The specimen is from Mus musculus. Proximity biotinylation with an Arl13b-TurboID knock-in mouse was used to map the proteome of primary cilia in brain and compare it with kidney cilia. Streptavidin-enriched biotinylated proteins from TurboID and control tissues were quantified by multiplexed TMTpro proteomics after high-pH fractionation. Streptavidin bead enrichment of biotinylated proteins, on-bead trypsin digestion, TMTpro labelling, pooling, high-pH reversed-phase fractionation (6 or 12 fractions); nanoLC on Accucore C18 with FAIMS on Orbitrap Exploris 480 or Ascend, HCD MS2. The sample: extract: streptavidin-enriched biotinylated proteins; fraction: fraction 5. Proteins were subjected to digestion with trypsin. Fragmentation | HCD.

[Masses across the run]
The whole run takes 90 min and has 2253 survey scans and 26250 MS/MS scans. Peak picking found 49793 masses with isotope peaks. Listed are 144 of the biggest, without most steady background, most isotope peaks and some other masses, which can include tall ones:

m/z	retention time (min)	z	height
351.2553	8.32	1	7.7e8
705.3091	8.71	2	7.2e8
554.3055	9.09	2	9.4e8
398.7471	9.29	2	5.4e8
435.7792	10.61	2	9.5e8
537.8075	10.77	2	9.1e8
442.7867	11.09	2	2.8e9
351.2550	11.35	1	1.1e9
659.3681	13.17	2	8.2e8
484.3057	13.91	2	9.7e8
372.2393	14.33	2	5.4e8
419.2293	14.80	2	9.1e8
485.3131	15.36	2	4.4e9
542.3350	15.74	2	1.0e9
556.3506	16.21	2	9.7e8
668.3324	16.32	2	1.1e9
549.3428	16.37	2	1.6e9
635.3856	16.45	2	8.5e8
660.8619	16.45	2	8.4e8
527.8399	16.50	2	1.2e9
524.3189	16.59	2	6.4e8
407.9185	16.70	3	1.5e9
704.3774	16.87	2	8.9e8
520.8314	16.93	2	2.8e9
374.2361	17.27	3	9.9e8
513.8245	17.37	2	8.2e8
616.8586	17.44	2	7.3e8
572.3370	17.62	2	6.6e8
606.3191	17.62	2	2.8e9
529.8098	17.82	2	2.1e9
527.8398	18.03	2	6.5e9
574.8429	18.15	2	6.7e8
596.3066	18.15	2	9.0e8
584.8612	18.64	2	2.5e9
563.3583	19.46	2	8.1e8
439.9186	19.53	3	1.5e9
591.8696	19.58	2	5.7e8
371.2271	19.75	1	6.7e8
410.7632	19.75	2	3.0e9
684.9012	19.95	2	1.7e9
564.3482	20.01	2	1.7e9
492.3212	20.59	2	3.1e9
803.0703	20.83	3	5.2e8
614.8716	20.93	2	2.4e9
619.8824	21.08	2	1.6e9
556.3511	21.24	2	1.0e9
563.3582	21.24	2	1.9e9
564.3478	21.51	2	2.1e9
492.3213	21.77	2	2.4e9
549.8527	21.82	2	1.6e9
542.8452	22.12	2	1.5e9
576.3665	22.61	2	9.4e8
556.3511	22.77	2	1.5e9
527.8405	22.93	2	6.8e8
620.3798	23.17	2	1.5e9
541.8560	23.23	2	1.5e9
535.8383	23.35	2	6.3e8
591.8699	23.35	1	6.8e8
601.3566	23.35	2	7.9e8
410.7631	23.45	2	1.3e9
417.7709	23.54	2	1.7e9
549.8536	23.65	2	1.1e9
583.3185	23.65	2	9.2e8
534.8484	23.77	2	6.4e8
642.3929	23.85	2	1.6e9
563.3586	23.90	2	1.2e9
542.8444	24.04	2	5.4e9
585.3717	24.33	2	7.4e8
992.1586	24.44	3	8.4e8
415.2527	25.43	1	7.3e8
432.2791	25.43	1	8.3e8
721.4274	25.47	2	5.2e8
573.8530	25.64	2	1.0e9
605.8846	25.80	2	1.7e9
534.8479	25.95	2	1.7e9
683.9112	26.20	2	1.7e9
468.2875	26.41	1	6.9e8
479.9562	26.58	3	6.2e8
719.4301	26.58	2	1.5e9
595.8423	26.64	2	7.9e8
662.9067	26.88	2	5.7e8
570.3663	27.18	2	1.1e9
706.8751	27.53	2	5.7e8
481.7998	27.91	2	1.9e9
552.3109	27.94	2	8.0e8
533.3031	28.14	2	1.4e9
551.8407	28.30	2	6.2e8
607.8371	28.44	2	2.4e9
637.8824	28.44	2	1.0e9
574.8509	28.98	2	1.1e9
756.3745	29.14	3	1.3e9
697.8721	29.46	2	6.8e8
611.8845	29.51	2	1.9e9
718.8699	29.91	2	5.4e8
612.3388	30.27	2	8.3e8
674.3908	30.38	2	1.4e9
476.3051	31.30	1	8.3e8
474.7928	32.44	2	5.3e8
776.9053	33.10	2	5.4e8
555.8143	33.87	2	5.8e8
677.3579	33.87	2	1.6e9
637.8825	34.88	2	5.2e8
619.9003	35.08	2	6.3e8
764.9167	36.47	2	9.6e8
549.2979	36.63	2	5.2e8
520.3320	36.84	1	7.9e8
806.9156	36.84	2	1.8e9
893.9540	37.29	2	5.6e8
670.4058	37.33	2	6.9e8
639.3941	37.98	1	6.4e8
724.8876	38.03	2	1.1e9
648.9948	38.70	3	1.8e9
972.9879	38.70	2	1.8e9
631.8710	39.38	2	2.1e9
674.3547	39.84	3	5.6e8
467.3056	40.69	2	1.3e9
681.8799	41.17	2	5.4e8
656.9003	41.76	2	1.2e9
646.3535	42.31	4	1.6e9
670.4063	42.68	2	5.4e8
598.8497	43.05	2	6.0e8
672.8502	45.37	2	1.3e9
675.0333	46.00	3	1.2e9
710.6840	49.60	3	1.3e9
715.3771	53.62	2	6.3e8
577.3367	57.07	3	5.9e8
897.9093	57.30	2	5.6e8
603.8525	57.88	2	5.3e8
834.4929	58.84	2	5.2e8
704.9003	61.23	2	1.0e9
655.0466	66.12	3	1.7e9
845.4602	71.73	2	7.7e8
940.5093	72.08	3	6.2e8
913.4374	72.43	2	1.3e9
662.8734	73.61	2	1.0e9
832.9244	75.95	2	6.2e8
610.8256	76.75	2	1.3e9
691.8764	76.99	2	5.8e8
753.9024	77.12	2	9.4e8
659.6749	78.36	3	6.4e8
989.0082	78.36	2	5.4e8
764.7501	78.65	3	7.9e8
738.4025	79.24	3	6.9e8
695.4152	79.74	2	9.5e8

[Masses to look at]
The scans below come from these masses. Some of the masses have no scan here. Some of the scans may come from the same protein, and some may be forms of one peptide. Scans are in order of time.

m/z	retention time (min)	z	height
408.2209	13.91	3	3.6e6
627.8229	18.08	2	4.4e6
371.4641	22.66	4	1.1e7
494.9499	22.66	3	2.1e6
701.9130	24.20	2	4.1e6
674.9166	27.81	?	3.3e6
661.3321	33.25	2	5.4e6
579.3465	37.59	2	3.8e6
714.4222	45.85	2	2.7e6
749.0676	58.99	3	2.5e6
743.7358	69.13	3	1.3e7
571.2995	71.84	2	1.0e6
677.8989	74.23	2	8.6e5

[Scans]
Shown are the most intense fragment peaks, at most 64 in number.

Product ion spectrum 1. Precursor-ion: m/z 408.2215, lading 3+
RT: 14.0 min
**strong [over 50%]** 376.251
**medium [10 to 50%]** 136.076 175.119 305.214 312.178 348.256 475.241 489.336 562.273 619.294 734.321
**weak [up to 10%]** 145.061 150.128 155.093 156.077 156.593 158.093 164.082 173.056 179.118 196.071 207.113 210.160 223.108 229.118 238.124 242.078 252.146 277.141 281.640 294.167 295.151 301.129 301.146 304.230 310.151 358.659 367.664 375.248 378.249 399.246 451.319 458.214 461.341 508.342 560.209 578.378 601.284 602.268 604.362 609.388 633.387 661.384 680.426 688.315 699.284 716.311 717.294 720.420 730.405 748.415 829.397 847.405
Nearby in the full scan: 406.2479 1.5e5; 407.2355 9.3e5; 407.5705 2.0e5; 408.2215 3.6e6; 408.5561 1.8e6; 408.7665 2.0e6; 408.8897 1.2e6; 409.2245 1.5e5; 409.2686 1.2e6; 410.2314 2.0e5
Top hit: (tmtpro)-AIN(deam)GSYHR (0.99)
Annotated peaks: 175.119 y1, 312.178 y2, 156.593 y2++, 475.241 y3, 238.124 y3++, 562.273 y4, 281.640 y4++, 619.294 y5, 310.151 y5++, 734.321 y6, 367.664 y6++, 847.405 y7, 376.251 b1, 489.336 b2, 604.362 b3, 661.384 b4, 748.415 b5, 158.093 y1-NH3, 294.167 y2-H2O, 295.151 y2-NH3, 458.214 y3-NH3, 601.284 y5-H2O, 602.268 y5-NH3, 301.146 y5-H2O++, 716.311 y6-H2O, 717.294 y6-NH3, 358.659 y6-H2O++, 829.397 y7-H2O, 730.405 b5-H2O, 348.256 a1, 461.341 a2, 633.387 a4, 720.420 a5, 145.061 internal-GS, 173.056 internal-N(deam)G, 229.118 internal-IN(deam), 301.129 internal-YH, 136.076 immonium Y, 305.214 intact tag

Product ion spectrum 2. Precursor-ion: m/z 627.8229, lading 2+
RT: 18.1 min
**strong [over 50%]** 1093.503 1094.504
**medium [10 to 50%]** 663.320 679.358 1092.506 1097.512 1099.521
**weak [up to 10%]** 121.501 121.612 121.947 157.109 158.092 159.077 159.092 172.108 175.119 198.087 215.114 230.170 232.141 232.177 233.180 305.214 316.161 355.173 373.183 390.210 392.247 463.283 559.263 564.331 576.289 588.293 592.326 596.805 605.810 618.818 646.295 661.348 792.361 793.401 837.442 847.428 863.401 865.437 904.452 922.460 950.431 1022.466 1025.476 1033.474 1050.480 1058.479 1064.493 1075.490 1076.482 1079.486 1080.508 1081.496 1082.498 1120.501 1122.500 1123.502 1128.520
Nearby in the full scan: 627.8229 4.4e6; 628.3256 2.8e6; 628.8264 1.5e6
Top hit: (tmtpro)-SAESWGTGR (0.99)
Annotated peaks: 175.119 y1, 232.141 y2, 390.210 y4, 576.289 y5, 663.320 y6, 792.361 y7, 863.401 y8, 392.247 b1, 463.283 b2, 592.326 b3, 679.358 b4, 865.437 b5, 922.460 b6, 157.109 y1-H2O, 158.092 y1-NH3, 215.114 y2-NH3, 316.161 y3-NH3, 373.183 y4-NH3, 559.263 y5-NH3, 646.295 y6-NH3, 661.348 b4-H2O, 847.428 b5-H2O, 904.452 b6-H2O, 564.331 a3, 837.442 a5, 618.818 prec-H2O++, 159.092 immonium W, 305.214 intact tag

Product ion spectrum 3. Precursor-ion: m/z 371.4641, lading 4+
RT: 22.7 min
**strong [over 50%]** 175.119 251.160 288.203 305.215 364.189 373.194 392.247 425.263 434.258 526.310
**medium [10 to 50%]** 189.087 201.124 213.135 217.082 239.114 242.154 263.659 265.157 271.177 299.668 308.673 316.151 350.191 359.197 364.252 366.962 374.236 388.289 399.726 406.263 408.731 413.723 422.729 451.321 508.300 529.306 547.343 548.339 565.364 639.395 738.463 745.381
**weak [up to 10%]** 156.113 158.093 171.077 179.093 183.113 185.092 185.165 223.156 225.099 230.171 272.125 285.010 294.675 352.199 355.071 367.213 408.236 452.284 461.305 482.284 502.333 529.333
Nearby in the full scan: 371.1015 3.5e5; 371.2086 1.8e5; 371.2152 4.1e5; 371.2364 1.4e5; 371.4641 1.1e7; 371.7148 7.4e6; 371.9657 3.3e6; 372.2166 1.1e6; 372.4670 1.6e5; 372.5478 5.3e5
Top hit: (tmtpro)-SHSEVITHLR (0.99)
Annotated peaks: 175.119 y1, 288.203 y2, 425.263 y3, 213.135 y3++, 526.310 y4, 263.659 y4++, 639.395 y5, 738.463 y6, 434.258 y7++, 392.247 b1, 529.306 b2, 265.157 b2++, 308.673 b3++, 745.381 b4, 373.194 b4++, 422.729 b5++, 158.093 y1-NH3, 271.177 y2-NH3, 408.236 y3-NH3, 508.300 y4-H2O, 299.668 b3-H2O++, 364.189 b4-H2O++, 413.723 b5-H2O++, 364.252 a1, 366.962 prec-H2O++++, 189.087 internal-SE-CO, 217.082 internal-SE, 225.099 internal-HS, 239.114 internal-TH, 316.151 internal-SEV, 352.199 internal-ITH, 305.215 intact tag, 367.213 prec-H2O++++ iso1

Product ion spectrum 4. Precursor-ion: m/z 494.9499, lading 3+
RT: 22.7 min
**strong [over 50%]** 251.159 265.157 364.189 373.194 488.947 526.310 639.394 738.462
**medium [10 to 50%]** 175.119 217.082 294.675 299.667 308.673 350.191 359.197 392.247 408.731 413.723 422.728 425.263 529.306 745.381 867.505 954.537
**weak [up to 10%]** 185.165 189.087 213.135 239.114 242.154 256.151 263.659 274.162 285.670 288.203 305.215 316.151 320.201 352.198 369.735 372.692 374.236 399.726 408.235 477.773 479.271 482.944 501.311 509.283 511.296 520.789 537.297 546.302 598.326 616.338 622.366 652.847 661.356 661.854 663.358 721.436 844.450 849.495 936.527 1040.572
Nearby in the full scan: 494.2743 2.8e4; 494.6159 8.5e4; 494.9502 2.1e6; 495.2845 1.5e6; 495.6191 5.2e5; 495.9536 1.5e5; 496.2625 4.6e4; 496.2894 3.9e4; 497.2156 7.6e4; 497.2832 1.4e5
The same neutral mass as scan 3, in a different charge state and at about the same time. Shared peaks include that scan's y1, y2, y3, y3++, y4, y4++, y5 and y6.
Top hit: (tmtpro)-SHSEVITHLR (0.99)
Annotated peaks: 175.119 y1, 288.203 y2, 425.263 y3, 213.135 y3++, 526.310 y4, 263.659 y4++, 639.394 y5, 320.201 y5++, 738.462 y6, 369.735 y6++, 867.505 y7, 954.537 y8, 477.773 y8++, 546.302 y9++, 392.247 b1, 529.306 b2, 265.157 b2++, 616.338 b3, 308.673 b3++, 745.381 b4, 373.194 b4++, 844.450 b5, 422.728 b5++, 479.271 b6++, 598.326 b8++, 408.235 y3-NH3, 509.283 y4-NH3, 622.366 y5-NH3, 721.436 y6-NH3, 849.495 y7-H2O, 936.527 y8-H2O, 537.297 y9-H2O++, 511.296 b2-H2O, 256.151 b2-H2O++, 299.667 b3-H2O++, 364.189 b4-H2O++, 413.723 b5-H2O++, 1040.572 b7-H2O, 520.789 b7-H2O++, 501.311 a2, 488.947 prec-H2O+++, 189.087 internal-SE-CO, 217.082 internal-SE, 239.114 internal-TH, 316.151 internal-SEV, 352.198 internal-ITH, 305.215 intact tag

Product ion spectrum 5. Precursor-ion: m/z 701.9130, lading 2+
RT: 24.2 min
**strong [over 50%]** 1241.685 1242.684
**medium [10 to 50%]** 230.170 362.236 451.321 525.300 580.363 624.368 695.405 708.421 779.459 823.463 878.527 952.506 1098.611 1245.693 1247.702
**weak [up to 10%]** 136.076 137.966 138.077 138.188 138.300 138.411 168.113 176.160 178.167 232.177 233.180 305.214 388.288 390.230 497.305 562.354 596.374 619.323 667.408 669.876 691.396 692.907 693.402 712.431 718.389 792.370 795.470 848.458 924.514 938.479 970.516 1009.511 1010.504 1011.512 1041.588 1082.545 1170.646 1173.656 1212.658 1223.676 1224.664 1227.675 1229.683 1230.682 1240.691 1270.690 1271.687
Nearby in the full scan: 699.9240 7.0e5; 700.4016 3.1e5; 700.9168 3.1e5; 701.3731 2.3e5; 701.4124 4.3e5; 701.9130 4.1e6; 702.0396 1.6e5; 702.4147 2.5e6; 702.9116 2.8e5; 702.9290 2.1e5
Top hit: (tmtpro)-GYVAQEK(tmtpro) (0.99)
Annotated peaks: 451.321 y1, 580.363 y2, 708.421 y3, 779.459 y4, 390.230 y4++, 878.527 y5, 1041.588 y6, 362.236 b1, 525.300 b2, 624.368 b3, 695.405 b4, 823.463 b5, 952.506 b6, 562.354 y2-H2O, 691.396 y3-NH3, 497.305 a2, 596.374 a3, 667.408 a4, 795.470 a5, 924.514 a6, 692.907 prec-H2O++, 693.402 prec-NH3++, 136.076 immonium Y, 305.214 intact tag

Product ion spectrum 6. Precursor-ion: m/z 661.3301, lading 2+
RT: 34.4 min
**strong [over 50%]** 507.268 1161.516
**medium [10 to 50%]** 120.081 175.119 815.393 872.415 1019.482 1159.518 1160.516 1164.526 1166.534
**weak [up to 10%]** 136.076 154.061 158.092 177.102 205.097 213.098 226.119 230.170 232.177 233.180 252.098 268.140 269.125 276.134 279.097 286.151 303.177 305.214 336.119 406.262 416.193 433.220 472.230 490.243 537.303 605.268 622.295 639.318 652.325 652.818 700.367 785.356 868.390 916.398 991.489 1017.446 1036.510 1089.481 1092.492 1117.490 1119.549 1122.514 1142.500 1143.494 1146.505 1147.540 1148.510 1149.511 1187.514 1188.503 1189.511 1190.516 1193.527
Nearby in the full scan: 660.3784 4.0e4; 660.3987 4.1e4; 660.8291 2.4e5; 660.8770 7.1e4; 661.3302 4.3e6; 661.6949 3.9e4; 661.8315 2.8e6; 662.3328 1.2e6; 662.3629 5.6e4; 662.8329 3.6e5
Top hit: (tmtpro)-TMYDGFQR (0.99)
Annotated peaks: 175.119 y1, 303.177 y2, 507.268 y4, 622.295 y5, 785.356 y6, 916.398 y7, 406.262 b1, 537.303 b2, 700.367 b3, 815.393 b4, 872.415 b5, 1019.482 b6, 1147.540 b7, 158.092 y1-NH3, 286.151 y2-NH3, 433.220 y3-NH3, 490.243 y4-NH3, 605.268 y5-NH3, 991.489 a6, 1119.549 a7, 652.325 prec-H2O++, 652.818 prec-NH3++, 177.102 internal-GF-CO, 205.097 internal-GF, 276.134 internal-FQ, 279.097 internal-YD, 336.119 internal-YDG, 120.081 immonium F, 136.076 immonium Y, 305.214 intact tag

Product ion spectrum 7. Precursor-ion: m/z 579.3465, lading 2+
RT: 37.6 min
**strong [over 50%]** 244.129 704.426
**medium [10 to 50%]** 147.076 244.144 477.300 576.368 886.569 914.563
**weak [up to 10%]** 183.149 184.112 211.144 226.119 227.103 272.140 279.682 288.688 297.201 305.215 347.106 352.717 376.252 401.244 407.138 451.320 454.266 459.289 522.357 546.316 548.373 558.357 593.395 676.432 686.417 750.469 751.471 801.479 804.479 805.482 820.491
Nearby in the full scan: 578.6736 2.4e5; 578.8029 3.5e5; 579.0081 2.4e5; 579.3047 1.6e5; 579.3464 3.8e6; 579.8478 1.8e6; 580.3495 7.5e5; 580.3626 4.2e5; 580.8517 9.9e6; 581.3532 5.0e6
Top hit: (tmtpro)-ATVQPLPQ (0.99)
Annotated peaks: 147.076 y1, 244.129 y2, 454.266 y4, 376.252 b1, 477.300 b2, 576.368 b3, 704.426 b4, 801.479 b5, 914.563 b6, 226.119 y2-H2O, 227.103 y2-NH3, 459.289 b2-H2O, 558.357 b3-H2O, 686.417 b4-H2O, 548.373 a3, 676.432 a4, 886.569 a6, 183.149 internal-PL-CO, 211.144 internal-PL, 305.215 intact tag

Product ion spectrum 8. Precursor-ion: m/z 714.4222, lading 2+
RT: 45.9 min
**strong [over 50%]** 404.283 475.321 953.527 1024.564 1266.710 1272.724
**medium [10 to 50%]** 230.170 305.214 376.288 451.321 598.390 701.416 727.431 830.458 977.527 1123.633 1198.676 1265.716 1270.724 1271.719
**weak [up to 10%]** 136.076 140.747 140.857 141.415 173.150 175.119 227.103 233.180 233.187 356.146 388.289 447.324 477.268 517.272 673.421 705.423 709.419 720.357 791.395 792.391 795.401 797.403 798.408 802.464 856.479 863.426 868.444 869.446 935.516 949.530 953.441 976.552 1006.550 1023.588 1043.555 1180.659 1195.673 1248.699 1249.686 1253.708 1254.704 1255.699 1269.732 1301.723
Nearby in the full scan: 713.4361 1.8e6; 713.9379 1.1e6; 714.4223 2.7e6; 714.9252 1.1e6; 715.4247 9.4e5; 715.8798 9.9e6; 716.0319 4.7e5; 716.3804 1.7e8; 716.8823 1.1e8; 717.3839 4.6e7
Top hit: (tmtpro)-VAPEEFK(tmtpro) (0.99)
Annotated peaks: 451.321 y1, 598.390 y2, 727.431 y3, 856.479 y4, 953.527 y5, 477.268 y5++, 1024.564 y6, 404.283 b1, 475.321 b2, 701.416 b4, 830.458 b5, 977.527 b6, 709.419 y3-H2O, 935.516 y5-H2O, 1006.550 y6-H2O, 376.288 a1, 447.324 a2, 673.421 a4, 802.464 a5, 949.530 a6, 705.423 prec-H2O++, 227.103 internal-PE, 356.146 internal-PEE, 305.214 intact tag

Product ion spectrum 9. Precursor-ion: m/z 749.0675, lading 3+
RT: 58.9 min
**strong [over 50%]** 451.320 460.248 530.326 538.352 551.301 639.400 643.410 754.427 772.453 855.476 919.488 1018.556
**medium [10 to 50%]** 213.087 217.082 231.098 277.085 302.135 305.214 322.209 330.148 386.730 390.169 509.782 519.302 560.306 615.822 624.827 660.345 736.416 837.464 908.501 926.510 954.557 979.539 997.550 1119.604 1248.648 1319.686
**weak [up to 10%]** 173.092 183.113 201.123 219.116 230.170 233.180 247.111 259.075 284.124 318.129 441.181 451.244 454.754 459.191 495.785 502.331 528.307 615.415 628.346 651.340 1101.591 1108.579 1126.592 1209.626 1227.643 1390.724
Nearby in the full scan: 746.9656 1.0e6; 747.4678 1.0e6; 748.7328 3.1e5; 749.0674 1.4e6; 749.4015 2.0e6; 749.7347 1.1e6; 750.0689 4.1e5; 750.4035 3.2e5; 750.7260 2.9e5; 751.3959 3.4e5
Top hit: (tmtpro)-PQLEM(ox)VTEAATDTSK(tmtpro) (0.99)
Annotated peaks: 451.320 y1, 538.352 y2, 639.400 y3, 754.427 y4, 855.476 y5, 926.510 y6, 997.550 y7, 1126.592 y8, 1227.643 y9, 530.326 b2, 643.410 b3, 772.453 b4, 919.488 b5, 1018.556 b6, 1119.604 b7, 1248.648 b8, 1319.686 b9, 1390.724 b10, 736.416 y4-H2O, 837.464 y5-H2O, 908.501 y6-H2O, 454.754 y6-H2O++, 979.539 y7-H2O, 1108.579 y8-H2O, 1209.626 y9-H2O, 954.557 b6-CH4SO, 1101.591 b7-H2O, 502.331 a2, 615.415 a3, 173.092 internal-AT, 183.113 internal-VT-H2O, 201.123 internal-VT, 213.087 internal-TE-H2O, 217.082 internal-TD, 219.116 internal-M(ox)V-CO, 231.098 internal-TE, 247.111 internal-M(ox)V, 259.075 internal-EM(ox)-H2O, 277.085 internal-EM(ox), 284.124 internal-TEA-H2O, 302.135 internal-TEA, 318.129 internal-TDT, 390.169 internal-LEM(ox), 305.214 intact tag

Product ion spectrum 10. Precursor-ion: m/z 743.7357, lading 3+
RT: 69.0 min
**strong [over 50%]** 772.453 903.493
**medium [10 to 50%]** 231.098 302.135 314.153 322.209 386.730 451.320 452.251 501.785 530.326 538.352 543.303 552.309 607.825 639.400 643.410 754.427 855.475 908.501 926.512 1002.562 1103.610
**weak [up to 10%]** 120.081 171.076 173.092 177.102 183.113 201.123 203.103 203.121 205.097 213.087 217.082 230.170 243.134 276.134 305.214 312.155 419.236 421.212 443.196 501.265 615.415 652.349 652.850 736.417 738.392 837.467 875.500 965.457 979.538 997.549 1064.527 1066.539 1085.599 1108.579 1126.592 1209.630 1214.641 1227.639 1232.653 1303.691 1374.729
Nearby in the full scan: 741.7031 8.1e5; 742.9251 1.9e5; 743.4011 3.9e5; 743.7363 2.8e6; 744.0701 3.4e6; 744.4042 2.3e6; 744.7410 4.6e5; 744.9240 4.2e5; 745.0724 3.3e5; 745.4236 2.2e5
Relative to scan 9, this peptide measures about 16.00 Da lighter. The peaks in common include scan 9's y2, y3, y4, y5, y6, y7, y8 and y9. Moved by the same mass: that scan's b5 to 903.493, b6 to 1002.562, b7 to 1103.610, b8 to 1232.653, b9 to 1303.691.
Top hit: (tmtpro)-PQLEMVTEAATDTSK(tmtpro) (0.99)
Annotated peaks: 451.320 y1, 538.352 y2, 639.400 y3, 754.427 y4, 855.475 y5, 926.512 y6, 997.549 y7, 1126.592 y8, 1227.639 y9, 530.326 b2, 643.410 b3, 772.453 b4, 903.493 b5, 1002.562 b6, 1103.610 b7, 1232.653 b8, 1303.691 b9, 1374.729 b10, 736.417 y4-H2O, 837.467 y5-H2O, 419.236 y5-H2O++, 908.501 y6-H2O, 979.538 y7-H2O, 1108.579 y8-H2O, 1209.630 y9-H2O, 1085.599 b7-H2O, 1214.641 b8-H2O, 615.415 a3, 875.500 a5, 173.092 internal-AT, 183.113 internal-VT-H2O, 201.123 internal-VT, 203.103 internal-TE-CO, 213.087 internal-TE-H2O, 217.082 internal-TD, 231.098 internal-TE, 243.134 internal-LE, 302.135 internal-TEA, 305.214 intact tag

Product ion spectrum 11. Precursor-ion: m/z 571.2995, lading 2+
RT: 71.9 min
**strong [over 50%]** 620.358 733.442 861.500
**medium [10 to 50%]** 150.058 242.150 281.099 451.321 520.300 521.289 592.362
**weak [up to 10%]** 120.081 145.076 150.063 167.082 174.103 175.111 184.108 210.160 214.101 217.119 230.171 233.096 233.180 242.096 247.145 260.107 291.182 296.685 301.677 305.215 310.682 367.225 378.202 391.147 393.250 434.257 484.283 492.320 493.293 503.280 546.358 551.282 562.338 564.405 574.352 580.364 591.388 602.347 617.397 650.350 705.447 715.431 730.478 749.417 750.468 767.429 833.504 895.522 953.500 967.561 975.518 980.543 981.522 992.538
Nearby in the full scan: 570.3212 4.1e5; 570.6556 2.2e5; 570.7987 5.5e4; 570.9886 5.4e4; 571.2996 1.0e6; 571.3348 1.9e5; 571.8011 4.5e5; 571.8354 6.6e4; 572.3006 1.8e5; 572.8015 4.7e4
Top hit: (tmtpro)-ESVLQMM (0.99)
Annotated peaks: 150.058 y1, 281.099 y2, 434.257 b1, 521.289 b2, 620.358 b3, 733.442 b4, 861.500 b5, 992.538 b6, 391.147 y3-H2O, 503.280 b2-H2O, 602.347 b3-H2O, 715.431 b4-H2O, 975.518 b6-NH3, 493.293 a2, 592.362 a3, 705.447 a4, 833.504 a5, 242.150 internal-LQ, 260.107 internal-QM, 305.215 intact tag

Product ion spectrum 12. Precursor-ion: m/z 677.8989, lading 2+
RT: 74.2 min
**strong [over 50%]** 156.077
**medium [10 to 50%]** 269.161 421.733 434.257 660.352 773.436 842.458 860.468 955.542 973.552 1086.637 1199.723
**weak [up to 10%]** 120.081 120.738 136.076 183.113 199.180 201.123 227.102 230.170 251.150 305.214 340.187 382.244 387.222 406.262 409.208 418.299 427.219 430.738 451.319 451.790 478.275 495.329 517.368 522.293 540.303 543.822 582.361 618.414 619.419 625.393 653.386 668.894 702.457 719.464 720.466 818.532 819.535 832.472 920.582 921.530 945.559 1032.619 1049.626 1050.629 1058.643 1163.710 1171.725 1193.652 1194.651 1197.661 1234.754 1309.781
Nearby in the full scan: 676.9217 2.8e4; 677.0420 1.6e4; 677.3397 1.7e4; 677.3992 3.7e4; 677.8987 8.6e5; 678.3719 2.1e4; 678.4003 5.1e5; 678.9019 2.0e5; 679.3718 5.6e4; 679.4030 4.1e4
Top hit: (tmtpro)-EPELSLLLH (0.99)
Annotated peaks: 156.077 y1, 269.161 y2, 382.244 y3, 495.329 y4, 582.361 y5, 434.257 b1, 660.352 b3, 773.436 b4, 860.468 b5, 973.552 b6, 1086.637 b7, 1199.723 b8, 251.150 y2-H2O, 842.458 b5-H2O, 955.542 b6-H2O, 406.262 a1, 832.472 a5, 945.559 a6, 1058.643 a7, 1171.725 a8, 668.894 prec-H2O++, 183.113 internal-LS-H2O, 201.123 internal-LS, 227.102 internal-PE, 340.187 internal-PEL, 427.219 internal-PELS, 540.303 internal-PELSL, 653.386 internal-PELSLL, 305.214 intact tag

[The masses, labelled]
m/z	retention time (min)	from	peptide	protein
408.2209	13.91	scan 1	(tmtpro)-AIN(deam)GSYHR	Letmd1
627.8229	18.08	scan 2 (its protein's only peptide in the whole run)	(tmtpro)-SAESWGTGR	Rpl4 (rests on one peptide)
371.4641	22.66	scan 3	(tmtpro)-SHSEVITHLR	Letmd1
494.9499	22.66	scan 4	(tmtpro)-SHSEVITHLR	Letmd1
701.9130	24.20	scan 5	(tmtpro)-GYVAQEK(tmtpro)	Lonp1
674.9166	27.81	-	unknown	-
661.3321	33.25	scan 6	(tmtpro)-TMYDGFQR	Acsl1
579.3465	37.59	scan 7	(tmtpro)-ATVQPLPQ	Aak1
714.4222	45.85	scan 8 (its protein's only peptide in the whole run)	(tmtpro)-VAPEEFK(tmtpro)	Chic1 (or a close relative) (rests on one peptide)
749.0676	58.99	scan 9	(tmtpro)-PQLEM(ox)VTEAATDTSK(tmtpro)	Lonp1
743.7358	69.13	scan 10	(tmtpro)-PQLEMVTEAATDTSK(tmtpro)	Lonp1
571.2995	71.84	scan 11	(tmtpro)-ESVLQMM	Lonp1
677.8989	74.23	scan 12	(tmtpro)-EPELSLLLH	Letmd1

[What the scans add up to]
- Scans 1, 3, 4 and 12: 3 peptides of LETM1 domain-containing protein 1 (Letmd1, Q924L1). These scans cover residues 66-73, 190-199 and 338-346 of its 360 residues.
- Scans 5, 9, 10 and 11: 3 peptides of Lon protease homolog, mitochondrial (Lonp1, Q8CGK3). These scans cover residues 243-257, 301-307 and 649-655 of its 949 residues.